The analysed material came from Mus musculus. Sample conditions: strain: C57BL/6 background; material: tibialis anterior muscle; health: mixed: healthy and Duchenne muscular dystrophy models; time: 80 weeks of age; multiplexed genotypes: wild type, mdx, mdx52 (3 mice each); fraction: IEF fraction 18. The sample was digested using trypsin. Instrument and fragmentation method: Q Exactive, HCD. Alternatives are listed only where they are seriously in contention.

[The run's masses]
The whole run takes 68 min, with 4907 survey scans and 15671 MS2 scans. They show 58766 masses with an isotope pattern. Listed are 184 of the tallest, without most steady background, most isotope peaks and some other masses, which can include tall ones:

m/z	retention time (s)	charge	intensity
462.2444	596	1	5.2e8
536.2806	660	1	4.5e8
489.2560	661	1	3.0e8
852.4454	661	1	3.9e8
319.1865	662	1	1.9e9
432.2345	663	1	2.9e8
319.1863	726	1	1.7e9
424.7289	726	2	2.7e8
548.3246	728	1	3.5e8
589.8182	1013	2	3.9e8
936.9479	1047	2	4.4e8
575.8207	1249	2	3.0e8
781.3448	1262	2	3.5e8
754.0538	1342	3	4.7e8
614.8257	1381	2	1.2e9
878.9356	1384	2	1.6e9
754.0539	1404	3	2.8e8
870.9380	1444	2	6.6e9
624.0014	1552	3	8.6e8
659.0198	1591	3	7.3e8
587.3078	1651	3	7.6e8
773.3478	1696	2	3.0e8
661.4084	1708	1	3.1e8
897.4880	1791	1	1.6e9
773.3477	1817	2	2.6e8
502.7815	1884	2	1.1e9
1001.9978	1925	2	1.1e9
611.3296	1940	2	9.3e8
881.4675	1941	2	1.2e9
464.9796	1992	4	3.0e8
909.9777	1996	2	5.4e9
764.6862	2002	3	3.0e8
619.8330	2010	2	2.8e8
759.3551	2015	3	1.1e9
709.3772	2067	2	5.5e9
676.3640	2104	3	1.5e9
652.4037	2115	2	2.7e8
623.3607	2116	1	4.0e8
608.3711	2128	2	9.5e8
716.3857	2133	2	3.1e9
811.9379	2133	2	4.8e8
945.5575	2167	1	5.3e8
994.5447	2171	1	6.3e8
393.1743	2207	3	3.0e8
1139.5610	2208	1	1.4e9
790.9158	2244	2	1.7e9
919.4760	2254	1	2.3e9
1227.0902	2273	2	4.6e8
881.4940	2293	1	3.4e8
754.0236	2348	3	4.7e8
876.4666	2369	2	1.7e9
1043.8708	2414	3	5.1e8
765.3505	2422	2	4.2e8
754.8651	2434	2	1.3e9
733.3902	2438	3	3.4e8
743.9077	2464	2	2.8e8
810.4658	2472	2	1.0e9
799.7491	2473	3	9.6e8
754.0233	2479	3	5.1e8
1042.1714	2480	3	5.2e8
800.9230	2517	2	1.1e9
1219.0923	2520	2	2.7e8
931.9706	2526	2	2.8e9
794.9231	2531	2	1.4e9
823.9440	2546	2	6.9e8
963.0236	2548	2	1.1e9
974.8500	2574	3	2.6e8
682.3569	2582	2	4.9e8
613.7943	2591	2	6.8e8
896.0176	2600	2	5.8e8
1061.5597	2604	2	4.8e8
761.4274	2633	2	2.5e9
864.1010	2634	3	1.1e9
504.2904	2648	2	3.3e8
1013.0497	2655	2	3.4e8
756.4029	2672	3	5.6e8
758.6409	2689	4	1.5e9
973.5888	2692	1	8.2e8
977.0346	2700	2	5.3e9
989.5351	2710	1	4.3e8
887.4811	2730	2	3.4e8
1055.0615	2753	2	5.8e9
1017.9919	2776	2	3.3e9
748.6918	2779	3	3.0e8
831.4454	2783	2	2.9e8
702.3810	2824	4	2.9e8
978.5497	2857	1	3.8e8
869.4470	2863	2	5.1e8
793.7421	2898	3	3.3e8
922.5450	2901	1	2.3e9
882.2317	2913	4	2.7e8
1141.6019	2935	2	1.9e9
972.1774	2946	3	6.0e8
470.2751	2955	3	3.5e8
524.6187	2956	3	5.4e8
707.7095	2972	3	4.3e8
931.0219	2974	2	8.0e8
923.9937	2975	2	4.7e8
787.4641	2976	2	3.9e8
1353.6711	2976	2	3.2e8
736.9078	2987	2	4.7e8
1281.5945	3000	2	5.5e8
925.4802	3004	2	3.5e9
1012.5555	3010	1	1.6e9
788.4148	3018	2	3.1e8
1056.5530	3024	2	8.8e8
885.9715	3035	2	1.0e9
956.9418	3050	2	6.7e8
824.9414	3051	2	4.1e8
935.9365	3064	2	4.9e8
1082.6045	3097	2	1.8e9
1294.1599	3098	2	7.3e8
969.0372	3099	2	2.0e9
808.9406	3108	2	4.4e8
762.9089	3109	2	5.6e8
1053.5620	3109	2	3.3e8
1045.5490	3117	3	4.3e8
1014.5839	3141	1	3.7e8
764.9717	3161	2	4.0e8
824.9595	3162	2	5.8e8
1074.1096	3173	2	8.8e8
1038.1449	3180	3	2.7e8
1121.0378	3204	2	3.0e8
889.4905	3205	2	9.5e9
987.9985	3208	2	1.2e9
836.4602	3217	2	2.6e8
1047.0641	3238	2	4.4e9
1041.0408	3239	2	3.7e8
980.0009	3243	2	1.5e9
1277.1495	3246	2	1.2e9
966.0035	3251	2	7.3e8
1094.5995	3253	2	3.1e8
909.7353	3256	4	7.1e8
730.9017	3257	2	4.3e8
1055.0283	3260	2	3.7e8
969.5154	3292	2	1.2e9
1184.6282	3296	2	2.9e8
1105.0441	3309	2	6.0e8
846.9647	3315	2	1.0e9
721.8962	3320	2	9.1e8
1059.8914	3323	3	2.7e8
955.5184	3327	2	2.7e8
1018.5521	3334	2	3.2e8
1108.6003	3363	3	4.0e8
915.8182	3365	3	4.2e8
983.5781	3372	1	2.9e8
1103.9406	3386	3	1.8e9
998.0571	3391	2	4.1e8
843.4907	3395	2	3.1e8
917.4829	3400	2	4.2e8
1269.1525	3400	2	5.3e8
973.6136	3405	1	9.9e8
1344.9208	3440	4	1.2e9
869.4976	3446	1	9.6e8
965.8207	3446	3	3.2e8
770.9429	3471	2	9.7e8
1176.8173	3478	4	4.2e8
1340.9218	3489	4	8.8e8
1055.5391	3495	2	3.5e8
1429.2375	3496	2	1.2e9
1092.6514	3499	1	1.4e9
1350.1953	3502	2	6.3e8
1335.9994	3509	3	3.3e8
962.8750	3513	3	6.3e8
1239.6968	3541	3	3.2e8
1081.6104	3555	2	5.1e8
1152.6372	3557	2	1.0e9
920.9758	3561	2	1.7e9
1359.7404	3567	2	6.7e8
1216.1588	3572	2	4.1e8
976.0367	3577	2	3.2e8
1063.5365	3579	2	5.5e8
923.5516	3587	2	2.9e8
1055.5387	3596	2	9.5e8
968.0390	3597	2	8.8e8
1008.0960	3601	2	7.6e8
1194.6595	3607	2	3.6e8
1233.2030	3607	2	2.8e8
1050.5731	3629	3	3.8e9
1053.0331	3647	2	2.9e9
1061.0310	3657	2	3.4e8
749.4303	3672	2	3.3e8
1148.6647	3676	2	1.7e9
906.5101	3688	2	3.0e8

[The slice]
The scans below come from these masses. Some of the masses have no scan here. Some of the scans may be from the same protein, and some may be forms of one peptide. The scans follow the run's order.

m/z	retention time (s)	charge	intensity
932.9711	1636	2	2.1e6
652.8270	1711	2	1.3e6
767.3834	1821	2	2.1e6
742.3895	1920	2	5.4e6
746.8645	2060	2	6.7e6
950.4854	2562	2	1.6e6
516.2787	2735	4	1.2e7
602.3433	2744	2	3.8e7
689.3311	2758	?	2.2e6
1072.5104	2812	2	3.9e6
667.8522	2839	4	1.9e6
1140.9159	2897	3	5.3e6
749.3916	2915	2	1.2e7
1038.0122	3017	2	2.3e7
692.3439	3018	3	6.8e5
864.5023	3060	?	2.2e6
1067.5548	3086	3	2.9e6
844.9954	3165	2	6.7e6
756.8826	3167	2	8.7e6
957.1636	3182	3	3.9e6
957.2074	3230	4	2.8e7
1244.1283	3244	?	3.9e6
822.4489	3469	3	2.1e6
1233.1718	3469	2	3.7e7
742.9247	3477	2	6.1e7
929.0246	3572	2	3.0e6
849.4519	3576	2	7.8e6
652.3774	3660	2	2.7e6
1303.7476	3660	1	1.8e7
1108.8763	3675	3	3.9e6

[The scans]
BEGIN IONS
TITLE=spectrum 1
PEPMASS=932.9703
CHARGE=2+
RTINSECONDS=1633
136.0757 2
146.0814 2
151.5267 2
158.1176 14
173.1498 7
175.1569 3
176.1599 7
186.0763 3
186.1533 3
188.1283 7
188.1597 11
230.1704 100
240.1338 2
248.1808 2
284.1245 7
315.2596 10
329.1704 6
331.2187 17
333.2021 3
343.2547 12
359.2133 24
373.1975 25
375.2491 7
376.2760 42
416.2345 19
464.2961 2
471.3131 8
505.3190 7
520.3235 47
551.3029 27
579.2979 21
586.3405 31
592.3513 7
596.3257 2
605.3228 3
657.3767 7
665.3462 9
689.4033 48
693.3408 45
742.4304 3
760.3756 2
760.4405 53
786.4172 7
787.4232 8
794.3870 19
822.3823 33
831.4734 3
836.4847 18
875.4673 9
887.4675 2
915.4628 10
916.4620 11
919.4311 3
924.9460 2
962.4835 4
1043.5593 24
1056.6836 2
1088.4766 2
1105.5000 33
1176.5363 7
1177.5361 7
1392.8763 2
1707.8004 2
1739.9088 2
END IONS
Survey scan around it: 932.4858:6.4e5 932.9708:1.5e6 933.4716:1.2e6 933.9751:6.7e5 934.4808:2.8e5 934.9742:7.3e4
Fragment matches: 376.2760 y_1 +K(+229.16); 505.3190 y_2 +E; 592.3513 y_3 +S; 689.4033 y_4 +P; 760.4405 y_5 +A; 875.4673 y_6 +D; 1043.5593 y_8 +PA; 359.2133 b_1 +(+229.16)-E; 416.2345 b_2 +G; 579.2979 b_3 +Y; 693.3408 b_4 +N; 822.3823 b_5 +E; 919.4311 b_6 +P; 1105.5000 b_8 +AD; 1176.5363 b_9 +A; 742.4304 y_5-H2O; 1088.4766 b_8-NH3; 331.2187 a_1; 551.3029 a_3; 665.3462 a_4; 794.3870 a_5; 284.1245 int(PAD); 136.0757 imm Y; 230.1704 cleaved tag; 1177.5361 b_9 isotope
Best hit: (+229.16)-EGYNEPADAPSEK(+229.16) (99%)

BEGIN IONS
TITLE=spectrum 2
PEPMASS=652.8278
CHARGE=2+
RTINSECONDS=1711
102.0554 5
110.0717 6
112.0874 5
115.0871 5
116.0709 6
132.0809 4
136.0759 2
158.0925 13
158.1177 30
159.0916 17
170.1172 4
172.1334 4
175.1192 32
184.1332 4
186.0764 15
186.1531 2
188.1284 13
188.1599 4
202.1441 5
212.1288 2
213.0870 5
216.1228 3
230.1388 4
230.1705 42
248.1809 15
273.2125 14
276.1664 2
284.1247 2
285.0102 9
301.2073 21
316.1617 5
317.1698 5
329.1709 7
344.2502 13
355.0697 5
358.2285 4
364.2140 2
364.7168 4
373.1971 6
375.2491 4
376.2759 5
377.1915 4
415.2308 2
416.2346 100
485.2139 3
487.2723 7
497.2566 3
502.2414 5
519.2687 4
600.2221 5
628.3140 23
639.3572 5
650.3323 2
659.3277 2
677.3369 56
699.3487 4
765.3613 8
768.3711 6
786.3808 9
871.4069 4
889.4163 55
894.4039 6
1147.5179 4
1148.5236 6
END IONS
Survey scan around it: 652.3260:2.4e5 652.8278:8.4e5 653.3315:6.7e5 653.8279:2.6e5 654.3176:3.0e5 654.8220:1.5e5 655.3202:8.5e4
Fragment matches: 175.1192 y_1 +R; 276.1664 y_2 +T; 519.2687 y_4 +WG; 677.3369 y_6 +AS; 889.4163 y_8 +PD; 301.2073 b_1 +(+229.16)-A; 416.2346 b_2 +D; 628.3140 b_4 +PD; 699.3487 b_5 +A; 786.3808 b_6 +S; 158.0925 y_1-NH3; 316.1617 y_3-NH3; 502.2414 y_4-NH3; 659.3277 y_6-H2O; 871.4069 y_8-H2O; 768.3711 b_6-H2O; 273.2125 a_1; 213.0870 int(DP); 284.1247 int(PDA); 112.0874 imm R-NH3; 159.0916 imm W; 230.1705 cleaved tag
Best hit: (+229.16)-ADPDASWGTR (99%)

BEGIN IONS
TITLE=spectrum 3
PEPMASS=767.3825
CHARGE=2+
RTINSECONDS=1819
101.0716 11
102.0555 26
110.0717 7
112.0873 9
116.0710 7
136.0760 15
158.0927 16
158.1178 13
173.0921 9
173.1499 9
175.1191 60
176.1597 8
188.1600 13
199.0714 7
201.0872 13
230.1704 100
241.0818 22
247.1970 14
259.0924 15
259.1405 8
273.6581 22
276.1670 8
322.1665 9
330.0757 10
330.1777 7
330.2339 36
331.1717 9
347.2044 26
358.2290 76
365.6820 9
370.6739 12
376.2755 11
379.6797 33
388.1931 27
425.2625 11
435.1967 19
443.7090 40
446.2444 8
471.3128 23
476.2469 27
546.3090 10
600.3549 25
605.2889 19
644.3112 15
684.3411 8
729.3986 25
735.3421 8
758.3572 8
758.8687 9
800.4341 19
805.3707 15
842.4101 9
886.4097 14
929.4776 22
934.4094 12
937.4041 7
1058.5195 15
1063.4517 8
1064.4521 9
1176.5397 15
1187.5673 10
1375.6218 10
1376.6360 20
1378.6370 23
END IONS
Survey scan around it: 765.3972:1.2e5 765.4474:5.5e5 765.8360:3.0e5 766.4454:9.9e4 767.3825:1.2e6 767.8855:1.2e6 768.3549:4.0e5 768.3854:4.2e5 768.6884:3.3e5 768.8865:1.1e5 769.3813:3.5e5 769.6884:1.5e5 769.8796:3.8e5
Fragment matches: 175.1191 y_1 +R; 276.1670 y_2 +T; 347.2044 y_3 +A; 476.2469 y_4 +E; 605.2889 y_5 +E; 805.3707 y_7 +AE; 934.4094 y_8 +E; 1063.4517 y_9 +E; 1176.5397 y_10 +L; 358.2290 b_1 +(+229.16)-Q; 471.3128 b_2 +L; 600.3549 b_3 +E; 729.3986 b_4 +E; 800.4341 b_5 +A; 929.4776 b_6 +E; 1058.5195 b_7 +E; 1187.5673 b_8 +E; 158.0927 y_1-NH3; 259.1405 y_2-NH3; 330.1777 y_3-NH3; 330.2339 a_1; 758.8687 p-NH3++; 173.0921 int(AT); 201.0872 int(EA); 241.0818 int(EE-H2O); 259.0924 int(EE); 101.0716 imm Q; 102.0555 imm E; 112.0873 imm R-NH3; 230.1704 cleaved tag; 1064.4521 y_9 isotope
Best hit: (+229.16)-QLEEAEEEATR (99%)

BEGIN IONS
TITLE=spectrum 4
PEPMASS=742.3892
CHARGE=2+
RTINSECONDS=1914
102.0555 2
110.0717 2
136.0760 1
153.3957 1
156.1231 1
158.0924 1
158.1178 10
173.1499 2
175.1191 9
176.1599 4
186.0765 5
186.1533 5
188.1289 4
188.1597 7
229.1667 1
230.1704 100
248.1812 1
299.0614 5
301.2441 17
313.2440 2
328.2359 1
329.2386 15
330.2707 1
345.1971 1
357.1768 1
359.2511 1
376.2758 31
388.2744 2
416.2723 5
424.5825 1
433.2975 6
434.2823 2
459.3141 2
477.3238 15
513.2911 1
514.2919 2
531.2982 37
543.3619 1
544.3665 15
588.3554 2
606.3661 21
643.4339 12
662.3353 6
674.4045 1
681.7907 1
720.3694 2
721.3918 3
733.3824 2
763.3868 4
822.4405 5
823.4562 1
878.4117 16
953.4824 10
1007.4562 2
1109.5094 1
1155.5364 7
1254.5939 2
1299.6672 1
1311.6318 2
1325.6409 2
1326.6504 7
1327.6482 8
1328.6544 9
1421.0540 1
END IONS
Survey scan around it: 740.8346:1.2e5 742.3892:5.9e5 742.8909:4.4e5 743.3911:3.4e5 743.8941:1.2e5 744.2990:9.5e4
Fragment matches: 376.2758 y_1 +K(+229.16); 477.3238 y_2 +T; 606.3661 y_3 +E; 721.3918 y_4 +D; 822.4405 y_5 +T; 953.4824 y_6 +M; 1155.5364 y_8 +SD; 329.2386 b_1 +(+229.16)-V; 416.2723 b_2 +S; 531.2982 b_3 +D; 662.3353 b_4 +M; 763.3868 b_5 +T; 878.4117 b_6 +D; 1007.4562 b_7 +E; 359.2511 y_1-NH3; 459.3141 y_2-H2O; 588.3554 y_3-H2O; 513.2911 b_3-H2O; 301.2441 a_1; 388.2744 a_2; 733.3824 p-H2O++; 102.0555 imm E; 230.1704 cleaved tag
Best hit: (+229.16)-VSDMTDETK(+229.16) (99%)

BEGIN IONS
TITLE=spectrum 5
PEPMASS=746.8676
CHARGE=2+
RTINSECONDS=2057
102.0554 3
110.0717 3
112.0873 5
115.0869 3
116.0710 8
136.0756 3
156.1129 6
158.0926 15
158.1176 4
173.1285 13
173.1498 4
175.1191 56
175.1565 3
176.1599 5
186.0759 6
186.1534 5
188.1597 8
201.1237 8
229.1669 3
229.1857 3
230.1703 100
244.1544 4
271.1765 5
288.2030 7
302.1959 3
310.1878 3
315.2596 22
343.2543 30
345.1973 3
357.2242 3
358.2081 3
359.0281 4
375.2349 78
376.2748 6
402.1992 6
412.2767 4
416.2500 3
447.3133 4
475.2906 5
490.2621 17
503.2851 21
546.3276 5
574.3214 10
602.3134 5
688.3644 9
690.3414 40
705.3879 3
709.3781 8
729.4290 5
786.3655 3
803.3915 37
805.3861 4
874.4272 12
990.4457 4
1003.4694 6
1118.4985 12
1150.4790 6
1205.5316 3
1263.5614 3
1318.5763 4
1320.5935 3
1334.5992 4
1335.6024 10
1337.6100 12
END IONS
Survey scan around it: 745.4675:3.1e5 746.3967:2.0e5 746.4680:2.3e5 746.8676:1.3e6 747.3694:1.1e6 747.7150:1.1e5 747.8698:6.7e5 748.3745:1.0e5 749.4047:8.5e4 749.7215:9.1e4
Fragment matches: 175.1191 y_1 +R; 288.2030 y_2 +L; 375.2349 y_3 +S; 490.2621 y_4 +D; 690.3414 y_6 +AE; 990.4457 y_9 +AND; 1150.4790 y_10 +C(+57.02); 343.2543 b_1 +(+229.16)-L; 503.2851 b_2 +C(+57.02); 574.3214 b_3 +A; 688.3644 b_4 +N; 803.3915 b_5 +D; 874.4272 b_6 +A; 1003.4694 b_7 +E; 1118.4985 b_8 +D; 1205.5316 b_9 +S; 158.0926 y_1-NH3; 271.1765 y_2-NH3; 357.2242 y_3-H2O; 358.2081 y_3-NH3; 786.3655 b_5-NH3; 315.2596 a_1; 475.2906 a_2; 546.3276 a_3; 173.1285 int(SL-CO); 201.1237 int(SL); 102.0554 imm E; 112.0873 imm R-NH3; 230.1703 cleaved tag
Best hit: (+229.16)-LC(+57.02)ANDAEDSLR (99%)

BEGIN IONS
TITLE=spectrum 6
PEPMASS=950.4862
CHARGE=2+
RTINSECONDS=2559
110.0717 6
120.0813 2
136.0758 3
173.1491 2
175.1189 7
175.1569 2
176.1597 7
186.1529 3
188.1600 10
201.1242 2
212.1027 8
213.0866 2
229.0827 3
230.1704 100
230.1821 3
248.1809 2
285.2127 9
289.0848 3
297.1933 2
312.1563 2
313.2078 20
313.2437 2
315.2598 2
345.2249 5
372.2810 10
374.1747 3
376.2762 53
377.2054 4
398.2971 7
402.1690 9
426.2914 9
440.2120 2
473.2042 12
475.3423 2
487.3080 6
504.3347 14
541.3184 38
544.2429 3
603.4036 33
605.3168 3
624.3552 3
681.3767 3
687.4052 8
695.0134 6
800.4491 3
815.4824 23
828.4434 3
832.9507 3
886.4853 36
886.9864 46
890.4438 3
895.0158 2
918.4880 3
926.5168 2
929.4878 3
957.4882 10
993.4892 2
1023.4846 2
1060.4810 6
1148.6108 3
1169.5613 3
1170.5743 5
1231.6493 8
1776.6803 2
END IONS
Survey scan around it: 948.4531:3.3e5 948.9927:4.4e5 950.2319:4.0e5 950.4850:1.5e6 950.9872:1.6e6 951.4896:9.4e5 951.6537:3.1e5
Fragment matches: 376.2762 y_1 +K(+229.16); 504.3347 y_2 +Q; 603.4036 y_3 +V; 815.4824 y_5 +PD; 1148.6108 y_8 +GFE; 377.2054 b_1 +(+229.16)-M(+15.99); 605.3168 b_3 +ID; 487.3080 y_2-NH3; 926.5168 y_6-H2O; 1231.6493 y_9-CH4SO; 426.2914 b_2-CH4SO; 541.3184 b_3-CH4SO; 918.4880 p-CH4SO++; 312.1563 int(PDV); 440.2120 int(PDVQ); 120.0813 imm F; 230.1704 cleaved tag
Best hit: (+229.16)-M(+15.99)IDM(+15.99)GFEPDVQK(+229.16) (99%)

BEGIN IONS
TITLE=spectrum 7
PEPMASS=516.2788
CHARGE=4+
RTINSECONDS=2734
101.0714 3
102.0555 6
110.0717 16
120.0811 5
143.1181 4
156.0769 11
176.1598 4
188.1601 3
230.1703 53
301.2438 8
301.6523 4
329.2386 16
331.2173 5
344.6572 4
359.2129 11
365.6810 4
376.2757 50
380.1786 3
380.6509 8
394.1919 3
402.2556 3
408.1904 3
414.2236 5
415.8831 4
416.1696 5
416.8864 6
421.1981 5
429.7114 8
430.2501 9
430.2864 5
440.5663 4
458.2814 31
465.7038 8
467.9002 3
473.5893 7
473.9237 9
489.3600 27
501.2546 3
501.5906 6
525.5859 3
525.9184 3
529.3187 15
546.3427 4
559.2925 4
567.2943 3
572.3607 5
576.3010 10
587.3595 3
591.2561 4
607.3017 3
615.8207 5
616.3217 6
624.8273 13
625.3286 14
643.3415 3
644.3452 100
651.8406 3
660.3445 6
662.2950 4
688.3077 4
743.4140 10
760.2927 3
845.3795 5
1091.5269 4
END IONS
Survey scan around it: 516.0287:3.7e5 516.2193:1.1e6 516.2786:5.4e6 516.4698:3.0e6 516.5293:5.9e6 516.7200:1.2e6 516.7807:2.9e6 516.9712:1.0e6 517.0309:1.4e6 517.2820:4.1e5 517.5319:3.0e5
Fragment matches: 376.2757 y_1 +K(+229.16); 489.3600 y_2 +L; 576.3010 y_8++; 624.8273 y_9++ +P; 660.3445 y_10++ +A; 329.2386 b_1 +(+229.16)-V; 458.2814 b_2 +E; 529.3187 b_3 +A; 644.3452 b_4 +D; 743.4140 b_5 +V; 567.2943 y_8-H2O++; 615.8207 y_9-H2O++; 301.2438 a_1; 430.2864 a_2; 101.0714 imm Q; 102.0555 imm E; 230.1703 cleaved tag; 616.3217 y_9-H2O++ isotope; 625.3286 y_9++ isotope
Best hit: (+229.16)-VEADVAPPQVQGDLK(+229.16) with a calcium ion in place of two protons (+37.947 Da) (unlocalised) (90%)

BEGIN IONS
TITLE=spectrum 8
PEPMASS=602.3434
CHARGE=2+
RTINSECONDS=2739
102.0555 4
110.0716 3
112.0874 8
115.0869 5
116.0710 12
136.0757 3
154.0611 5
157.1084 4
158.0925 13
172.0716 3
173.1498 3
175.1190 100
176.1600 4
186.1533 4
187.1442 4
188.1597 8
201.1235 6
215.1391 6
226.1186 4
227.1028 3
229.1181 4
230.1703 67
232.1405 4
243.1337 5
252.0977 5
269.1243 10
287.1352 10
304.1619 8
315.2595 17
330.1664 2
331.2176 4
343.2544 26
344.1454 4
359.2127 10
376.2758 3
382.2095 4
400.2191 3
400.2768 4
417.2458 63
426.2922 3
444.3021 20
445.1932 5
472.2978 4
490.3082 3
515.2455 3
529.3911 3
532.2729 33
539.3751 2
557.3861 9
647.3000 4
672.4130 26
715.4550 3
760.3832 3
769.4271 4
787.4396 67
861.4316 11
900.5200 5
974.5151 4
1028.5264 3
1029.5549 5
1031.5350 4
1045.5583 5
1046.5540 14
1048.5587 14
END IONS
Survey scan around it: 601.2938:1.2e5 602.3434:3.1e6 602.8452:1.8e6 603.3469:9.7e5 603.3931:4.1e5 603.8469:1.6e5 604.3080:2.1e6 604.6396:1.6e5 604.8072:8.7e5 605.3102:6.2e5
Fragment matches: 175.1190 y_1 +R; 304.1619 y_2 +E; 417.2458 y_3 +I; 532.2729 y_4 +D; 647.3000 y_5 +D; 760.3832 y_6 +L; 861.4316 y_7 +T; 343.2544 b_1 +(+229.16)-L; 444.3021 b_2 +T; 557.3861 b_3 +L; 672.4130 b_4 +D; 787.4396 b_5 +D; 900.5200 b_6 +I; 157.1084 y_1-H2O; 158.0925 y_1-NH3; 287.1352 y_2-NH3; 400.2191 y_3-NH3; 515.2455 y_4-NH3; 426.2922 b_2-H2O; 539.3751 b_3-H2O; 769.4271 b_5-H2O; 315.2595 a_1; 529.3911 a_3; 187.1442 int(TL-CO); 201.1235 int(LD-CO); 215.1391 int(TL); 229.1181 int(LD); 243.1337 int(IE); 330.1664 int(TLD); 344.1454 int(LDD); 445.1932 int(TLDD); 102.0555 imm E; 112.0874 imm R-NH3; 230.1703 cleaved tag
Best hit: (+229.16)-LTLDDIER (99%)

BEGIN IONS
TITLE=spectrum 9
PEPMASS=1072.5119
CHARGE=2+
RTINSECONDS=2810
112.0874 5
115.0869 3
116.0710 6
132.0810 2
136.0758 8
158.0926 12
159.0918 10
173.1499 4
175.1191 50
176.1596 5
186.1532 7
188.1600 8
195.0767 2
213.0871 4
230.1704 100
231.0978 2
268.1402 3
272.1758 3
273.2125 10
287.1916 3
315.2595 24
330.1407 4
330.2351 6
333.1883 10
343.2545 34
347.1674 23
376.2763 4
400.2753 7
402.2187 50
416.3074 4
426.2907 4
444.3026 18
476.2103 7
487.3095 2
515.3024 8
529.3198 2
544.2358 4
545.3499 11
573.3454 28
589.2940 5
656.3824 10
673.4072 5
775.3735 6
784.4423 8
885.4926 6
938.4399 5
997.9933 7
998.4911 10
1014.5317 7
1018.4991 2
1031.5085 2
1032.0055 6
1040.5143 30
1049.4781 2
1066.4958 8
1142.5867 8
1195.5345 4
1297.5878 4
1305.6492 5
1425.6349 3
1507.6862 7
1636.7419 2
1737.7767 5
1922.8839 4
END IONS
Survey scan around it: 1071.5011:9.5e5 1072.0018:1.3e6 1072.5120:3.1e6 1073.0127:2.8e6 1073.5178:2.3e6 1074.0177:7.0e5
Fragment matches: 175.1191 y_1 +R; 347.1674 y_3 +GD; 476.2103 y_4 +E; 589.2940 y_5 +I; 775.3735 y_6 +W; 938.4399 y_7 +Y; 1066.4958 y_8 +Q; 1195.5345 y_9 +E; 343.2545 b_1 +(+229.16)-L; 444.3026 b_2 +T; 573.3454 b_3 +E; 158.0926 y_1-NH3; 330.1407 y_3-NH3; 1049.4781 y_8-NH3; 1507.6862 y_12-CH4SO; 1737.7767 y_14-CH4SO; 426.2907 b_2-H2O; 656.3824 b_4-CH4SO; 784.4423 b_5-CH4SO; 885.4926 b_6-CH4SO; 1014.5317 b_7-CH4SO; 1142.5867 b_8-CH4SO; 1305.6492 b_9-CH4SO; 315.2595 a_1; 416.3074 a_2; 545.3499 a_3; 1040.5143 p-CH4SO++; 213.0871 int(TE-H2O); 231.0978 int(TE); 112.0874 imm R-NH3; 136.0758 imm Y; 159.0918 imm W; 230.1704 cleaved tag
Best hit: (+229.16)-LTEM(+15.99)QTEQYWIEGDR (99%)

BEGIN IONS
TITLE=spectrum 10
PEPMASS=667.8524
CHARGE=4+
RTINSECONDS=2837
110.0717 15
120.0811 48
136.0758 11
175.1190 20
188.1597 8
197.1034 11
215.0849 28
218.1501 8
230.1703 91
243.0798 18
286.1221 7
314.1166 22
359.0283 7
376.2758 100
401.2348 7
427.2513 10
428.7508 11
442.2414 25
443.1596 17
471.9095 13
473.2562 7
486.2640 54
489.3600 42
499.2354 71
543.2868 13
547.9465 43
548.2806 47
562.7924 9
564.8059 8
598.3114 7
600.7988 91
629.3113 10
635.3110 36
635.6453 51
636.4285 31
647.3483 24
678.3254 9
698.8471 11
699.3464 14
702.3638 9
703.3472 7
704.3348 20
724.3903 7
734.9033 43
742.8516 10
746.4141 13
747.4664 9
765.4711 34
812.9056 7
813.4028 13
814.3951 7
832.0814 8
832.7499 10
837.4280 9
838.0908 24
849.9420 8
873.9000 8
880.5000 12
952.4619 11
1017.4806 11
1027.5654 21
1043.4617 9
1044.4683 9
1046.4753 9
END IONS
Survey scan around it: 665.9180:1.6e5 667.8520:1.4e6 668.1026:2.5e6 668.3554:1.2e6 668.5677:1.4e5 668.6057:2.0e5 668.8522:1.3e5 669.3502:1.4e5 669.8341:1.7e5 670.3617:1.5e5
Fragment matches: 376.2758 y_1 +K(+229.16); 489.3600 y_2 +L; 636.4285 y_3 +F; 765.4711 y_4 +E; 880.5000 y_5 +D; 1027.5654 y_6 +F; 734.9033 y_10++; 486.2640 b_5++; 543.2868 b_6++ +N; 600.7988 b_7++ +D; 629.3113 b_8++ +G; 471.9095 b_9+++ +R; 547.9465 b_11+++ +ID; 952.4619 b_13++ +FD; 635.3110 b_13+++; 678.3254 b_14+++ +E; 747.4664 y_4-H2O; 562.7924 y_7-H2O++; 499.2354 b_3-H2O; 428.7508 b_4-H2O++; 698.8471 b_9-NH3++; 812.9056 b_11-NH3++; 442.2414 int(DGRI); 120.0811 imm F; 230.1703 cleaved tag; 548.2806 b_11+++ isotope; 635.6453 b_13+++ isotope; 699.3464 b_9-NH3++ isotope; 813.4028 b_11-NH3++ isotope
Best hit: (+229.16)-DGDK(+229.16)N(-17.03)NDGRIDFDEFLK(+229.16) (60%); or (+229.16)-DGDK(+229.16)NN(-17.03)DGRIDFDEFLK(+229.16) (10%); or none of these (30%)
Localization is not certain.

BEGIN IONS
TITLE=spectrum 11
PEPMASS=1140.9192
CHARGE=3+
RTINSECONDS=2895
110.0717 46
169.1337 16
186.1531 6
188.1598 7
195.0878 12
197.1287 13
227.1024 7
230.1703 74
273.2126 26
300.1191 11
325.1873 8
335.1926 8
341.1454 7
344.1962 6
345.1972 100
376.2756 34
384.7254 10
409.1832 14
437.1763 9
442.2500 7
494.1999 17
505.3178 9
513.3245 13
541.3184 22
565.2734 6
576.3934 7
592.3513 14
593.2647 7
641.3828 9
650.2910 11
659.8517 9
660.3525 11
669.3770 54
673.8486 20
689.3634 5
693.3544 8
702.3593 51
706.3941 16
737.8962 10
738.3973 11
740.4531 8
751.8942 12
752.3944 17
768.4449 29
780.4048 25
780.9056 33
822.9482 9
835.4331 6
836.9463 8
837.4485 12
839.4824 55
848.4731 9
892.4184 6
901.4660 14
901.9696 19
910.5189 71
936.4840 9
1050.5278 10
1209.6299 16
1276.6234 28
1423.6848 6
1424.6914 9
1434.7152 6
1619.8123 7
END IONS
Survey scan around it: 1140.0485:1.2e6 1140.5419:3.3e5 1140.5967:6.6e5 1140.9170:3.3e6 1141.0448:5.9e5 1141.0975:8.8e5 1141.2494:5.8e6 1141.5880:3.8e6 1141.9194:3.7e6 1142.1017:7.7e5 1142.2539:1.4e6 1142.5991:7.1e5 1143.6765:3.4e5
Fragment matches: 376.2756 y_1 +K(+229.16); 505.3178 y_2 +E; 592.3513 y_3 +S; 706.3941 y_4 +N; 835.4331 y_5 +E; 936.4840 y_6 +T; 1050.5278 y_7 +N; 1276.6234 y_9 +PE; 1423.6848 y_10 +F; 1619.8123 y_12 +PV; 345.1972 b_1 +(+229.16)-D; 442.2500 b_2 +P; 541.3184 b_3 +V; 669.3770 b_4 +Q; 768.4449 b_5 +V; 839.4824 b_6 +A; 910.5189 b_7 +A; 1209.6299 b_10 +PSD; 673.8486 b_11++ +H; 702.3593 b_12++ +G; 751.8942 b_13++ +V; 780.4048 b_14++ +G; 836.9463 b_15++ +I; 901.4660 b_16++ +E; 689.3634 y_4-NH3; 693.3544 b_12-H2O++; 513.3245 a_3; 641.3828 a_4; 740.4531 a_5; 169.1337 int(PV-CO); 195.0878 int(HG); 197.1287 int(PV); 227.1024 int(EP); 300.1191 int(PSD); 325.1873 int(PVQ); 341.1454 int(PEN); 344.1962 int(PVF); 409.1832 int(DHGV); 437.1763 int(PSDH); 494.1999 int(PSDHG); 593.2647 int(PSDHGV); 110.0717 imm H; 230.1703 cleaved tag; 752.3944 b_13++ isotope; 780.9056 b_14++ isotope; 837.4485 b_15++ isotope; 901.9696 b_16++ isotope; 1424.6914 y_10 isotope
Best hit: (+229.16)-DPVQVAAPSDHGVGIEPVFPENTENSEK(+229.16) (99%)

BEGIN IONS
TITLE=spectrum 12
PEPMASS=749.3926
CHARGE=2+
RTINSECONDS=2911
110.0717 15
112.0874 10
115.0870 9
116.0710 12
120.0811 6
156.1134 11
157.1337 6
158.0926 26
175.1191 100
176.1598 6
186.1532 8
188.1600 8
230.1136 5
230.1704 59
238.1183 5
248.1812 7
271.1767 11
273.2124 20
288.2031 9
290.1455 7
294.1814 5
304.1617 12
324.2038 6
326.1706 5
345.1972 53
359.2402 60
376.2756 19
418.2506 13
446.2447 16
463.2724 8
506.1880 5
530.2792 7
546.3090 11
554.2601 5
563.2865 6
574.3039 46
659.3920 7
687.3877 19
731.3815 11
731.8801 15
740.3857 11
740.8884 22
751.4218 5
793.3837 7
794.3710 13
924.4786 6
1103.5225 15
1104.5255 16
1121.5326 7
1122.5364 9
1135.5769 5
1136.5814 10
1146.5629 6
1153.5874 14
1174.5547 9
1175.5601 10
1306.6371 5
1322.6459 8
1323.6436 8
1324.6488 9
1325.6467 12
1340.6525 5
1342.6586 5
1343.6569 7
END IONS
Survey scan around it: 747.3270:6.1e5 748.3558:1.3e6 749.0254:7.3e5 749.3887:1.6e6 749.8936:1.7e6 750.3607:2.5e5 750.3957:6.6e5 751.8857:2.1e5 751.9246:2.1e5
Fragment matches: none
Best hit: none found

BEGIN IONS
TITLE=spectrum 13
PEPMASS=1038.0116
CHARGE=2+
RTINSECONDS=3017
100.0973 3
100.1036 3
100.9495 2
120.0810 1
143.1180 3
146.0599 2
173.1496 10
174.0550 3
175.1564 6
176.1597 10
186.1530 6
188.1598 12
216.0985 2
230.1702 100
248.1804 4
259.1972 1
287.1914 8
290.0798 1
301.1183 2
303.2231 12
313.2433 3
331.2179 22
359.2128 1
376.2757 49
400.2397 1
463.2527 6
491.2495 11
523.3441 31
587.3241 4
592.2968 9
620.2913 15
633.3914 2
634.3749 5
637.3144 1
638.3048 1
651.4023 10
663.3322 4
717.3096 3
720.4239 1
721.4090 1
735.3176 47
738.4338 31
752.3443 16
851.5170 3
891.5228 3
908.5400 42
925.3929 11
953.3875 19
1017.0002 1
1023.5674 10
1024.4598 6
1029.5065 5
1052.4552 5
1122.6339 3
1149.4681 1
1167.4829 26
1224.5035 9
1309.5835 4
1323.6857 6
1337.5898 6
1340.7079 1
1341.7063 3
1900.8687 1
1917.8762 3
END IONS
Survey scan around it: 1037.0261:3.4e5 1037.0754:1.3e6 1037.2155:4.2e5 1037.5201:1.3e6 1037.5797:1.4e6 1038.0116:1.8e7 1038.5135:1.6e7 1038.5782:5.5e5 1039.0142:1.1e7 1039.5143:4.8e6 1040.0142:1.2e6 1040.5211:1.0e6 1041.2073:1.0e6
Fragment matches: 376.2757 y_1 +K(+229.16); 523.3441 y_2 +F; 651.4023 y_3 +Q; 738.4338 y_4 +S; 851.5170 y_5 +I; 908.5400 y_6 +G; 1023.5674 y_7 +D; 1122.6339 y_8 +V; 1340.7079 y_9 +W(+31.99); 331.2179 b_1 +(+229.16)-T; 491.2495 b_2 +C(+57.02); 620.2913 b_3 +E; 735.3176 b_4 +D; 953.3875 b_5 +W(+31.99); 1052.4552 b_6 +V; 1167.4829 b_7 +D; 1224.5035 b_8 +G; 1337.5898 b_9 +I; 633.3914 y_3-H2O; 634.3749 y_3-NH3; 720.4239 y_4-H2O; 721.4090 y_4-NH3; 1323.6857 y_9-NH3; 717.3096 b_4-H2O; 1149.4681 b_7-H2O; 303.2231 a_1; 463.2527 a_2; 592.2968 a_3; 925.3929 a_5; 1024.4598 a_6; 1029.5065 p-NH3++; 216.0985 int(SQ); 290.0798 int(C(+57.02)E); 120.0810 imm F; 230.1702 cleaved tag
Best hit: (+229.16)-TC(+57.02)EDW(+31.99)VDGISQFK(+229.16) (90%)

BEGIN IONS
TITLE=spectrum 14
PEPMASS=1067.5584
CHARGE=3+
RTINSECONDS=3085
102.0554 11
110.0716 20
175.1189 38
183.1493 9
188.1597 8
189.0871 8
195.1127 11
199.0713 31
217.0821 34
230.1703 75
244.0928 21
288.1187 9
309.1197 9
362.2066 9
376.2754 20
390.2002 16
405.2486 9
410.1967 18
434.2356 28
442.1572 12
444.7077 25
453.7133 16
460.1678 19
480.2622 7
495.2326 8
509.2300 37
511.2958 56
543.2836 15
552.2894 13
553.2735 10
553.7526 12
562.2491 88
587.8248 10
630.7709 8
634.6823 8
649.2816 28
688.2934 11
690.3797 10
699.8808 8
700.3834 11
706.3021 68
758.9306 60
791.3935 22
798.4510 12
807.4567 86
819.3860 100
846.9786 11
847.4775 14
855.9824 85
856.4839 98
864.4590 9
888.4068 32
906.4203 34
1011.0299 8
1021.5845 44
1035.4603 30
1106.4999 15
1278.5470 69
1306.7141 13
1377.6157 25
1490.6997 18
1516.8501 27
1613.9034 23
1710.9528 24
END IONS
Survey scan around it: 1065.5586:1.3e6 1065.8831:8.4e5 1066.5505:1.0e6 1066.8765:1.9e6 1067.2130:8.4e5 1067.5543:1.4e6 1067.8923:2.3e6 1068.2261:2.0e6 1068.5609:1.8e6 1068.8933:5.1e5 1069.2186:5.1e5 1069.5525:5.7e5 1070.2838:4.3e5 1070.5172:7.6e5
Fragment matches: 175.1189 y_1 +R; 434.2356 y_4 +TAS; 1021.5845 y_7 +K(+229.16)TE; 511.2958 y_7++; 1306.7141 y_10 +GLD; 1516.8501 y_12 +PL; 758.9306 y_12++; 1613.9034 y_13 +P; 807.4567 y_13++; 1710.9528 y_14 +P; 855.9824 y_14++; 390.2002 b_1 +(+229.16)-C(+57.02); 562.2491 b_3 +GD; 649.2816 b_4 +S; 706.3021 b_5 +G; 819.3860 b_6 +L; 906.4203 b_7 +S; 1035.4603 b_8 +E; 1106.4999 b_9 +A; 1278.5470 b_11 +GD; 1377.6157 b_12 +V; 1490.6997 b_13 +L; 798.4510 y_13-H2O++; 846.9786 y_14-H2O++; 847.4775 y_14-NH3++; 688.2934 b_5-H2O; 888.4068 b_7-H2O; 362.2066 a_1; 791.3935 a_6; 189.0871 int(SE-CO); 195.1127 int(PP); 199.0713 int(SE-H2O); 217.0821 int(SE); 244.0928 int(AGD); 288.1187 int(SEA); 405.2486 int(LPPP); 102.0554 imm E; 230.1703 cleaved tag; 856.4839 y_14++ isotope
Best hit: (+229.16)-C(+57.02)GDSGLSEAGDVLPPPLGLDK(+229.16)TETASR (99%)

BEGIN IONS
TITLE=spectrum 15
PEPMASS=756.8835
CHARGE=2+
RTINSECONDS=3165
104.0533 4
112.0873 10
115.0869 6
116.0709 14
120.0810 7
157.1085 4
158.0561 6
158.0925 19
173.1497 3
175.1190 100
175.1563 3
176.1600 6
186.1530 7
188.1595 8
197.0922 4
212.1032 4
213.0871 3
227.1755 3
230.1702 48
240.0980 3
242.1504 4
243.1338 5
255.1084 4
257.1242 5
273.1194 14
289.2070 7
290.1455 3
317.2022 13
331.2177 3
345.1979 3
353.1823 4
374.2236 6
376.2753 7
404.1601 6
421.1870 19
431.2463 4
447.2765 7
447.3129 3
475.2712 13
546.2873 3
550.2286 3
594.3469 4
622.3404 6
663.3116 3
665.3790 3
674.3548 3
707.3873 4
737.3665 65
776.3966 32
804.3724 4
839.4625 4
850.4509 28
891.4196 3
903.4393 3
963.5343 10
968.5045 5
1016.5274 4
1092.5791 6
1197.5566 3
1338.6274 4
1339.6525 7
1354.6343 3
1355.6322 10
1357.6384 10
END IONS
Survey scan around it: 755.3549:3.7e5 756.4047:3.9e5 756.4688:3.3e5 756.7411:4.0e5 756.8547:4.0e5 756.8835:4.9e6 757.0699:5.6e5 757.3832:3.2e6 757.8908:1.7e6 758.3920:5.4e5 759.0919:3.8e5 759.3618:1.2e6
Fragment matches: 175.1190 y_1 +R; 290.1455 y_2 +D; 421.1870 y_3 +M; 550.2286 y_4 +E; 663.3116 y_5 +L; 776.3966 y_6 +L; 891.4196 y_7 +D; 317.2022 b_1 +(+229.16)-S; 374.2236 b_2 +G; 475.2712 b_3 +T; 622.3404 b_4 +F; 737.3665 b_5 +D; 850.4509 b_6 +L; 963.5343 b_7 +L; 1092.5791 b_8 +E; 157.1085 y_1-H2O; 158.0925 y_1-NH3; 273.1194 y_2-NH3; 404.1601 y_3-NH3; 289.2070 a_1; 447.2765 a_3; 594.3469 a_4; 227.1755 int(LL); 243.1338 int(LE); 104.0533 imm M; 112.0873 imm R-NH3; 120.0810 imm F; 230.1702 cleaved tag
Best hit: (+229.16)-SGTFDLLEMDR (99%)

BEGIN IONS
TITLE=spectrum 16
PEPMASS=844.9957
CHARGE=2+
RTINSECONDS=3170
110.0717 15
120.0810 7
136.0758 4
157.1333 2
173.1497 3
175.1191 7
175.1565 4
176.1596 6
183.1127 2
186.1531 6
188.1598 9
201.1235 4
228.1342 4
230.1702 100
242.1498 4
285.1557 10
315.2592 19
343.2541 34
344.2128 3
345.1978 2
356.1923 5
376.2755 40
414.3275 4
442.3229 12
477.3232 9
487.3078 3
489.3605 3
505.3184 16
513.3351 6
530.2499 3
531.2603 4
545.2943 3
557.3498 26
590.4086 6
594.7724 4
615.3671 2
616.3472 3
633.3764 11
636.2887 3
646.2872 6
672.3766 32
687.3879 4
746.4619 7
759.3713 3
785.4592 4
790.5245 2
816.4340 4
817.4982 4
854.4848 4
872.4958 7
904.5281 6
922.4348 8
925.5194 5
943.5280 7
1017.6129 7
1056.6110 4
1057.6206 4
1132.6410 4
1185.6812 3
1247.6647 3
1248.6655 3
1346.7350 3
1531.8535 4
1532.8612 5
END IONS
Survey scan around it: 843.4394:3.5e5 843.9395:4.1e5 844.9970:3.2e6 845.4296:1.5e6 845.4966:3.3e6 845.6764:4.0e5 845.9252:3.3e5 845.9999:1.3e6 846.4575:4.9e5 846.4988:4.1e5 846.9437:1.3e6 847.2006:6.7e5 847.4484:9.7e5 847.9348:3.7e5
Fragment matches: 376.2755 y_1 +K(+229.16); 505.3184 y_2 +E; 633.3764 y_3 +Q; 746.4619 y_4 +L; 817.4982 y_5 +A; 904.5281 y_6 +S; 1017.6129 y_7 +L; 1132.6410 y_8 +D; 1247.6647 y_9 +D; 1346.7350 y_10 +V; 343.2541 b_1 +(+229.16)-L; 442.3229 b_2 +V; 557.3498 b_3 +D; 672.3766 b_4 +D; 785.4592 b_5 +L; 872.4958 b_6 +S; 943.5280 b_7 +A; 1056.6110 b_8 +L; 487.3078 y_2-H2O; 615.3671 y_3-H2O; 616.3472 y_3-NH3; 854.4848 b_6-H2O; 925.5194 b_7-H2O; 315.2592 a_1; 414.3275 a_2; 183.1127 int(LS-H2O); 201.1235 int(LS); 242.1498 int(LQ); 230.1702 cleaved tag; 1057.6206 b_8 isotope; 1248.6655 y_9 isotope
Best hit: (+229.16)-LVDDLSALQEK(+229.16) (99%)

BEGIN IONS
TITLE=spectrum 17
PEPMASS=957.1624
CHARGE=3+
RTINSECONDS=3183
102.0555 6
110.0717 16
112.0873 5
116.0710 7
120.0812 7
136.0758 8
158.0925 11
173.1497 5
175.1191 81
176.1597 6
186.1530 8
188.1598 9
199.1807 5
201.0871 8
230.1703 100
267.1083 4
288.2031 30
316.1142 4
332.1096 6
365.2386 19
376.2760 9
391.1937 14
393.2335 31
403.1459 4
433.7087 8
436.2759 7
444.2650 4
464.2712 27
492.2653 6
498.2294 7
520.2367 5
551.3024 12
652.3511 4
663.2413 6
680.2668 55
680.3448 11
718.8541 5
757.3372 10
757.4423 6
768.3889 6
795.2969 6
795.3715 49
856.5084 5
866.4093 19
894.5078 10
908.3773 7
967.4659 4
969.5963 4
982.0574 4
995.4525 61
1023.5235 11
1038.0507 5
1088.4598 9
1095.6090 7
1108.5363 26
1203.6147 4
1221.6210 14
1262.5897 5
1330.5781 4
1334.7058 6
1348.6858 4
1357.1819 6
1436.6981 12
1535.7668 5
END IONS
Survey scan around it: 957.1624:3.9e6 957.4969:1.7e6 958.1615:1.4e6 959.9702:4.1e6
Fragment matches: 175.1191 y_1 +R; 391.1937 y_3 +TD; 520.2367 y_4 +E; 680.2668 y_5 +C(+57.02); 795.2969 y_6 +D; 908.3773 y_7 +L; 1436.6981 y_10 +GNK(+229.16); 718.8541 y_10++; 1535.7668 y_11 +V; 768.3889 y_11++; 1038.0507 y_16++; 1203.6147 y_19++ +SED; 393.2335 b_1 +(+229.16)-Y; 464.2712 b_2 +A; 551.3024 b_3 +S; 680.3448 b_4 +E; 795.3715 b_5 +D; 866.4093 b_6 +A; 995.4525 b_7 +E; 1108.5363 b_8 +L; 1221.6210 b_9 +L; 1334.7058 b_10 +L; 1095.6090 b_16++; 158.0925 y_1-NH3; 663.2413 y_5-NH3; 365.2386 a_1; 436.2759 a_2; 652.3511 a_4; 201.0871 int(AE); 316.1142 int(EDA); 332.1096 int(SED); 403.1459 int(ASED); 102.0555 imm E; 112.0873 imm R-NH3; 136.0758 imm Y; 230.1703 cleaved tag
Best hit: (+229.16)-YASEDAELLLVGNK(+229.16)LDC(+57.02)ETDR (99%)

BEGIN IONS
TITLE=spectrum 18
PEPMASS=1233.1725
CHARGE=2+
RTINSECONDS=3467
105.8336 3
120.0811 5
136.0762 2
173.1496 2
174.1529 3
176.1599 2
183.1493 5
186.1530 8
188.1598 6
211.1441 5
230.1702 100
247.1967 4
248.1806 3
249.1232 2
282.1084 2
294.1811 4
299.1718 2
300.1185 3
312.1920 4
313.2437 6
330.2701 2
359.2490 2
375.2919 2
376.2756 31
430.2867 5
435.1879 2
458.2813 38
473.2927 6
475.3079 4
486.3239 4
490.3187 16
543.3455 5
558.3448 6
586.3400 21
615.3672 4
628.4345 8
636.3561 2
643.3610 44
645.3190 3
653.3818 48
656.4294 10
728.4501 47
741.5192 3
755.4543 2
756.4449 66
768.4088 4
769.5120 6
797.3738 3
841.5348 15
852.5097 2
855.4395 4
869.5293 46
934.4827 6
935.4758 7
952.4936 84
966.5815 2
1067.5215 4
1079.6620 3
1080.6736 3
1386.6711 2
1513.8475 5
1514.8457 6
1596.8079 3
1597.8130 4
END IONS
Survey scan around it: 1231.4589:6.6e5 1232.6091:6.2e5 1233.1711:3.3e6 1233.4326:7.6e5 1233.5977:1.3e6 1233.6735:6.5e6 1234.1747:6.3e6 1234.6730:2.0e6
Fragment matches: 376.2756 y_1 +K(+229.16); 490.3187 y_2 +N; 653.3818 y_3 +Y; 768.4088 y_4 +D; 855.4395 y_5 +S; 952.4936 y_6 +P; 1067.5215 y_7 +D; 1386.6711 y_10 +TFA; 1596.8079 y_12 +PL; 458.2813 b_1 +(+229.16)-K(+100.02); 586.3400 b_2 +Q; 643.3610 b_3 +G; 756.4449 b_4 +L; 869.5293 b_5 +L; 966.5815 b_6 +P; 1079.6620 b_7 +L; 1513.8475 b_11; 359.2490 y_1-NH3; 473.2927 y_2-NH3; 636.3561 y_3-NH3; 934.4827 y_6-H2O; 935.4758 y_6-NH3; 852.5097 b_5-NH3; 430.2867 a_1; 558.3448 a_2; 615.3672 a_3; 728.4501 a_4; 841.5348 a_5; 183.1493 int(LP-CO); 211.1441 int(LP); 249.1232 int(TF); 282.1084 int(DPS-H2O); 294.1811 int(PLT-H2O); 299.1718 int(QGL); 300.1185 int(DPS); 312.1920 int(PLT); 435.1879 int(TFAD); 120.0811 imm F; 136.0762 imm Y; 230.1702 cleaved tag; 1080.6736 b_7 isotope; 1514.8457 b_11 isotope; 1597.8130 y_12 isotope
Best hit: (+229.16)-K(+100.02)QGLLPLTFADPSDYNK(+229.16) (90%)

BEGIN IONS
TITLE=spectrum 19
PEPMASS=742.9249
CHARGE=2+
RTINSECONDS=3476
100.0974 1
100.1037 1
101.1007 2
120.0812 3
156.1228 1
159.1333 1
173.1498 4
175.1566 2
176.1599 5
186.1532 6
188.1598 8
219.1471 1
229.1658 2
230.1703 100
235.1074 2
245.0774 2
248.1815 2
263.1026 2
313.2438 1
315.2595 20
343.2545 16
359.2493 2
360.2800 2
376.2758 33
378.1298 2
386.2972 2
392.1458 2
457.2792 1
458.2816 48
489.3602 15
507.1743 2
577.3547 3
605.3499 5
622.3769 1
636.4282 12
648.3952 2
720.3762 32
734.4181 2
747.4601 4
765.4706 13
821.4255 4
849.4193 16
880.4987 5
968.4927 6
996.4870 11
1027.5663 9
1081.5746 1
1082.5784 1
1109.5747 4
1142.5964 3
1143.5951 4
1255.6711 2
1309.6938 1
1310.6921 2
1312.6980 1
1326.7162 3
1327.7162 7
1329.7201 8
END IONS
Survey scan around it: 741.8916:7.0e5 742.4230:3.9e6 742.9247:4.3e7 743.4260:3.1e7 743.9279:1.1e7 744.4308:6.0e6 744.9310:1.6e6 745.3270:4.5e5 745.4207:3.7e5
Fragment matches: 376.2758 y_1 +K(+229.16); 489.3602 y_2 +L; 636.4282 y_3 +F; 765.4706 y_4 +E; 880.4987 y_5 +D; 1027.5663 y_6 +F; 1142.5964 y_7 +D; 343.2545 b_1 +(+229.16)-I; 458.2816 b_2 +D; 605.3499 b_3 +F; 720.3762 b_4 +D; 849.4193 b_5 +E; 996.4870 b_6 +F; 1109.5747 b_7 +L; 359.2493 y_1-NH3; 747.4601 y_4-H2O; 315.2595 a_1; 577.3547 a_3; 821.4255 a_5; 968.4927 a_6; 1081.5746 a_7; 235.1074 int(DF-CO); 245.0774 int(DE); 263.1026 int(DF); 378.1298 int(DFD); 392.1458 int(FDE); 507.1743 int(DFDE); 120.0812 imm F; 230.1703 cleaved tag; 1082.5784 a_7 isotope; 1143.5951 y_7 isotope
Best hit: (+229.16)-IDFDEFLK(+229.16) (99%)

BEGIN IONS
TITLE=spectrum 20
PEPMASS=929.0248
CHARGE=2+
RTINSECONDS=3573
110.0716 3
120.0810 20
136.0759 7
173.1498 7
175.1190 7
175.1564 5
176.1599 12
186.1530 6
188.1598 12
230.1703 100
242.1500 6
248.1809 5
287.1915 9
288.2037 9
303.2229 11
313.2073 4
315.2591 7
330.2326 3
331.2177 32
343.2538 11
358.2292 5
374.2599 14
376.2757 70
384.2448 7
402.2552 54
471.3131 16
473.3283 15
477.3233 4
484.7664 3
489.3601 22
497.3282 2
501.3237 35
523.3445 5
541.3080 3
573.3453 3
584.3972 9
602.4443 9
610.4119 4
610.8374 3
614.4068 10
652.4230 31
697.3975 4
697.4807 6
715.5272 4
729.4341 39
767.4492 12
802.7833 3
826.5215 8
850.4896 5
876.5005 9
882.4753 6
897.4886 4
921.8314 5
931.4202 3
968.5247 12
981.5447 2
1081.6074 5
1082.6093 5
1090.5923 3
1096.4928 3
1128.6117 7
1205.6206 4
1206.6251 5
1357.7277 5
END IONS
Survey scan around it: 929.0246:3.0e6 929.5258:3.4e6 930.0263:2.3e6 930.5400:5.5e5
Fragment matches: 376.2757 y_1 +K(+229.16); 489.3601 y_2 +L; 652.4230 y_3 +Y; 767.4492 y_4 +D; 882.4753 y_5 +D; 981.5447 y_6 +V; 1128.6117 y_7 +F; 331.2177 b_1 +(+229.16)-T; 402.2552 b_2 +A; 501.3237 b_3 +V; 614.4068 b_4 +L; 729.4341 b_5 +D; 876.5005 b_6 +F; 1090.5923 b_8 +VD; 1205.6206 b_9 +D; 384.2448 b_2-H2O; 303.2229 a_1; 374.2599 a_2; 473.3283 a_3; 120.0810 imm F; 136.0759 imm Y; 230.1703 cleaved tag; 1206.6251 b_9 isotope
Best hit: (+229.16)-TAVLDFVDDYLK(+229.16) (99%)

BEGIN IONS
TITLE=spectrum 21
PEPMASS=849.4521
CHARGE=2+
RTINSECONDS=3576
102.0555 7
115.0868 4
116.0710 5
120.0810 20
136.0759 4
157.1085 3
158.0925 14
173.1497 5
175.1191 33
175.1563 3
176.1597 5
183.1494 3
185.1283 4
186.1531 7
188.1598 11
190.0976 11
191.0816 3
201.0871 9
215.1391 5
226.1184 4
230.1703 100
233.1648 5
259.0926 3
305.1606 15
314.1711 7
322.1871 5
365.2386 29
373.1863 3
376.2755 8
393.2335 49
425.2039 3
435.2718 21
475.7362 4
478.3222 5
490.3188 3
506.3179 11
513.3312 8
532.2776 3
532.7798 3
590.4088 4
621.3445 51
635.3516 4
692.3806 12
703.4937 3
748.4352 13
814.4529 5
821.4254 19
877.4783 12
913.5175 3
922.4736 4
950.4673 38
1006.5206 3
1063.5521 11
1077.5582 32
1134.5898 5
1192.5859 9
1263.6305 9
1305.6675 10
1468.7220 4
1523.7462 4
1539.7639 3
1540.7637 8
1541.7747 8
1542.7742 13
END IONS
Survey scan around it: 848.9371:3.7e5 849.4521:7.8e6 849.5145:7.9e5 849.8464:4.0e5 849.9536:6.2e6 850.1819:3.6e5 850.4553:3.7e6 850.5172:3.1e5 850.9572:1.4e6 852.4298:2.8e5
Fragment matches: 175.1191 y_1 +R; 322.1871 y_2 +F; 435.2718 y_3 +I; 635.3516 y_5 +AE; 748.4352 y_6 +L; 877.4783 y_7 +E; 1006.5206 y_8 +E; 1077.5582 y_9 +A; 1192.5859 y_10 +D; 1305.6675 y_11 +I; 393.2335 b_1 +(+229.16)-Y; 506.3179 b_2 +I; 621.3445 b_3 +D; 692.3806 b_4 +A; 821.4254 b_5 +E; 950.4673 b_6 +E; 1063.5521 b_7 +L; 1134.5898 b_8 +A; 1263.6305 b_9 +E; 157.1085 y_1-H2O; 158.0925 y_1-NH3; 305.1606 y_2-NH3; 365.2386 a_1; 478.3222 a_2; 922.4736 a_6; 185.1283 int(LA); 201.0871 int(AE); 259.0926 int(EE); 314.1711 int(ELA); 102.0555 imm E; 120.0810 imm F; 136.0759 imm Y; 230.1703 cleaved tag
Best hit: (+229.16)-YIDAEELAEIFR (99%)

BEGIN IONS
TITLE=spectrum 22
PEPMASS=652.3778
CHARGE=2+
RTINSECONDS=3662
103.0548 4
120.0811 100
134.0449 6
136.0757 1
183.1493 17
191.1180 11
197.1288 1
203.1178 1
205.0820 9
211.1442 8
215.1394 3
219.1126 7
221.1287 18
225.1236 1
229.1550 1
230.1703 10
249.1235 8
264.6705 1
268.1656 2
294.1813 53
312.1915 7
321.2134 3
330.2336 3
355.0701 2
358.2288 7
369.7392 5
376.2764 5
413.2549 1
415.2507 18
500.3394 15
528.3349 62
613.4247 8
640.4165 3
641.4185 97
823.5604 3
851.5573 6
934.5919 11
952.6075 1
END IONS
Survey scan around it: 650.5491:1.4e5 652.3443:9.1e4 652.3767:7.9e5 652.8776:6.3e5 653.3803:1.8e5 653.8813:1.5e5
Fragment matches: 134.0449 y_1 +D; 205.0820 y_2 +A; 358.2288 b_1 +(+229.16)-Q; 415.2507 b_2 +G; 528.3349 b_3 +L; 641.4185 b_4 +L; 851.5573 b_6 +PL; 952.6075 b_7 +T; 934.5919 b_7-H2O; 330.2336 a_1; 500.3394 a_3; 613.4247 a_4; 823.5604 a_6; 183.1493 int(LP-CO); 191.1180 int(FA-CO); 197.1288 int(LT-H2O); 211.1442 int(LP); 215.1394 int(LT); 219.1126 int(FA); 221.1287 int(TF-CO); 249.1235 int(TF); 294.1813 int(PLT-H2O); 312.1915 int(PLT); 120.0811 imm F; 230.1703 cleaved tag
Best hit: (+229.16)-QGLLPLTFAD (99%)

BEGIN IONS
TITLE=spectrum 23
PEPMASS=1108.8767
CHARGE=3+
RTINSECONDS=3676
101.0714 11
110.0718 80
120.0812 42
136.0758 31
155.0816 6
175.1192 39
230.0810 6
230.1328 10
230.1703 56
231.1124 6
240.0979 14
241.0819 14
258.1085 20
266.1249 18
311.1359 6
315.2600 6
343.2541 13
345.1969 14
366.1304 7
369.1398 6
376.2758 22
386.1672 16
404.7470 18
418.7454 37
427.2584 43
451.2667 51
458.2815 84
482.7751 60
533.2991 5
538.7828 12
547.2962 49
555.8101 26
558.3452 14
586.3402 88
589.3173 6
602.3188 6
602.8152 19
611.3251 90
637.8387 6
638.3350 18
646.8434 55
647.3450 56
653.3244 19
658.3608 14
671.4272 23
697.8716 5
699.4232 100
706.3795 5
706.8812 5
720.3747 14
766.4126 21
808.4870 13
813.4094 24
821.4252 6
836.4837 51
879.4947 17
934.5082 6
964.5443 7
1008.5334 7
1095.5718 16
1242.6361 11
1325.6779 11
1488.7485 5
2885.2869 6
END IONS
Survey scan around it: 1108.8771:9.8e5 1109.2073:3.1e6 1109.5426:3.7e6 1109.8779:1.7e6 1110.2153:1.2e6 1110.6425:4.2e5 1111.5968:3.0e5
Fragment matches: 175.1192 y_1 +R; 451.2667 y_3 +YI; 653.3244 y_5 +SD; 766.4126 y_6 +L; 879.4947 y_7 +L; 1008.5334 y_8 +E; 1095.5718 y_9 +S; 1242.6361 y_10 +F; 343.2541 b_1 +(+229.16)-I; 458.2815 b_2 +D; 586.3402 b_3 +Q; 699.4232 b_4 +L; 836.4837 b_5 +H; 418.7454 b_5++; 964.5443 b_6 +Q; 482.7751 b_6++; 547.2962 b_7++ +E; 611.3251 b_8++ +Q; 646.8434 b_9++ +A; 720.3747 b_10++ +F; 813.4094 b_12++ +AD; 1325.6779 y_11-CH4SO; 538.7828 b_7-NH3++; 602.3188 b_8-H2O++; 602.8152 b_8-NH3++; 637.8387 b_9-H2O++; 638.3350 b_9-NH3++; 315.2600 a_1; 558.3452 a_3; 671.4272 a_4; 808.4870 a_5; 240.0979 int(QE-H2O); 258.1085 int(QE); 266.1249 int(HQ); 366.1304 int(SDY); 386.1672 int(QEQ); 101.0714 imm Q; 110.0718 imm H; 120.0812 imm F; 136.0758 imm Y; 230.1703 cleaved tag; 647.3450 b_9++ isotope
Best hit: (+229.16)-IDQLHQEQAFADFYM(+15.99)FSELLSDYIR (99%)

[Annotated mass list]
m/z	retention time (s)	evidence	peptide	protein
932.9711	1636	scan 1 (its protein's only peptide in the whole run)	(+229.16)-EGYNEPADAPSEK(+229.16)	Ubr3 (rests on one peptide)
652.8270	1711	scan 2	(+229.16)-ADPDASWGTR	Ablim2
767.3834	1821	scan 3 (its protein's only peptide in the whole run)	(+229.16)-QLEEAEEEATR	Myh10 (rests on one peptide)
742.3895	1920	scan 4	(+229.16)-VSDMTDETK(+229.16)	a variant or close relative of Cmya5
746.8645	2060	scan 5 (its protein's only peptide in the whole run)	(+229.16)-LC(+57.02)ANDAEDSLR	Pgap1 (rests on one peptide)
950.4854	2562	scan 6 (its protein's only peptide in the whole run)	(+229.16)-M(+15.99)IDM(+15.99)GFEPDVQK(+229.16)	Ddx23 (rests on one peptide)
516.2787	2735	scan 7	(+229.16)-VEADVAPPQVQGDLK(+229.16) with a calcium ion in place of two protons (+37.947 Da) (unlocalised)	Ahnak2
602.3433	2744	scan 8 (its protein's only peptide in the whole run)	(+229.16)-LTLDDIER	Ubl4a (rests on one peptide)
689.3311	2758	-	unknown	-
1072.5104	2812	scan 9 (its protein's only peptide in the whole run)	(+229.16)-LTEM(+15.99)QTEQYWIEGDR	Afg1l (rests on one peptide)
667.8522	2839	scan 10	(+229.16)-DGDK(+229.16)N(-17.03)NDGRIDFDEFLK(+229.16) (uncertain)	Tnnc2, if the peptide is right
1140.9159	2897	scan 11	(+229.16)-DPVQVAAPSDHGVGIEPVFPENTENSEK(+229.16)	Tpp2
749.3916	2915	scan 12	unknown	-
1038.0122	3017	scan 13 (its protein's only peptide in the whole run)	(+229.16)-TC(+57.02)EDW(+31.99)VDGISQFK(+229.16)	Bphl (rests on one peptide)
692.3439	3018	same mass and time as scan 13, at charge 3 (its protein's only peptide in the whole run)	(+229.16)-TC(+57.02)EDW(+31.99)VDGISQFK(+229.16)	Bphl (rests on one peptide)
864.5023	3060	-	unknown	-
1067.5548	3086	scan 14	(+229.16)-C(+57.02)GDSGLSEAGDVLPPPLGLDK(+229.16)TETASR	Tacc2
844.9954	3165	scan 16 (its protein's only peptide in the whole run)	(+229.16)-LVDDLSALQEK(+229.16)	Numa1 (rests on one peptide)
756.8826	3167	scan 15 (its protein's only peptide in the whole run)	(+229.16)-SGTFDLLEMDR	Pank4 (rests on one peptide)
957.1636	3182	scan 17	(+229.16)-YASEDAELLLVGNK(+229.16)LDC(+57.02)ETDR	Rab12
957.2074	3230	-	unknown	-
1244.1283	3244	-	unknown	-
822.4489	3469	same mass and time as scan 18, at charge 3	(+229.16)-K(+100.02)QGLLPLTFADPSDYNK(+229.16)	Aco2
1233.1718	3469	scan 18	(+229.16)-K(+100.02)QGLLPLTFADPSDYNK(+229.16)	Aco2
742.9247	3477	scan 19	(+229.16)-IDFDEFLK(+229.16)	Tnnc2
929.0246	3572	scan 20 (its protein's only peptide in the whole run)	(+229.16)-TAVLDFVDDYLK(+229.16)	Stx18 (rests on one peptide)
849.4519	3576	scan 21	(+229.16)-YIDAEELAEIFR	Tnnc2
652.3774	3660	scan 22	(+229.16)-QGLLPLTFAD	Aco2
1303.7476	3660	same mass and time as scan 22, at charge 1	(+229.16)-QGLLPLTFAD	Aco2
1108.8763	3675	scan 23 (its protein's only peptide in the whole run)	(+229.16)-IDQLHQEQAFADFYM(+15.99)FSELLSDYIR	Snx2 (rests on one peptide)

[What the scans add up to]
- Scans 18 and 22: 2 peptides of Aconitate hydratase, mitochondrial (Aco2, Q99KI0). These scans cover residues 701-717 of its 780 residues.
- Scans 19 and 21: 2 peptides of Troponin C, skeletal muscle (Tnnc2, P20801). These scans cover residues 110-121 and 147-154 of its 160 residues. Scan 10 may belong here too.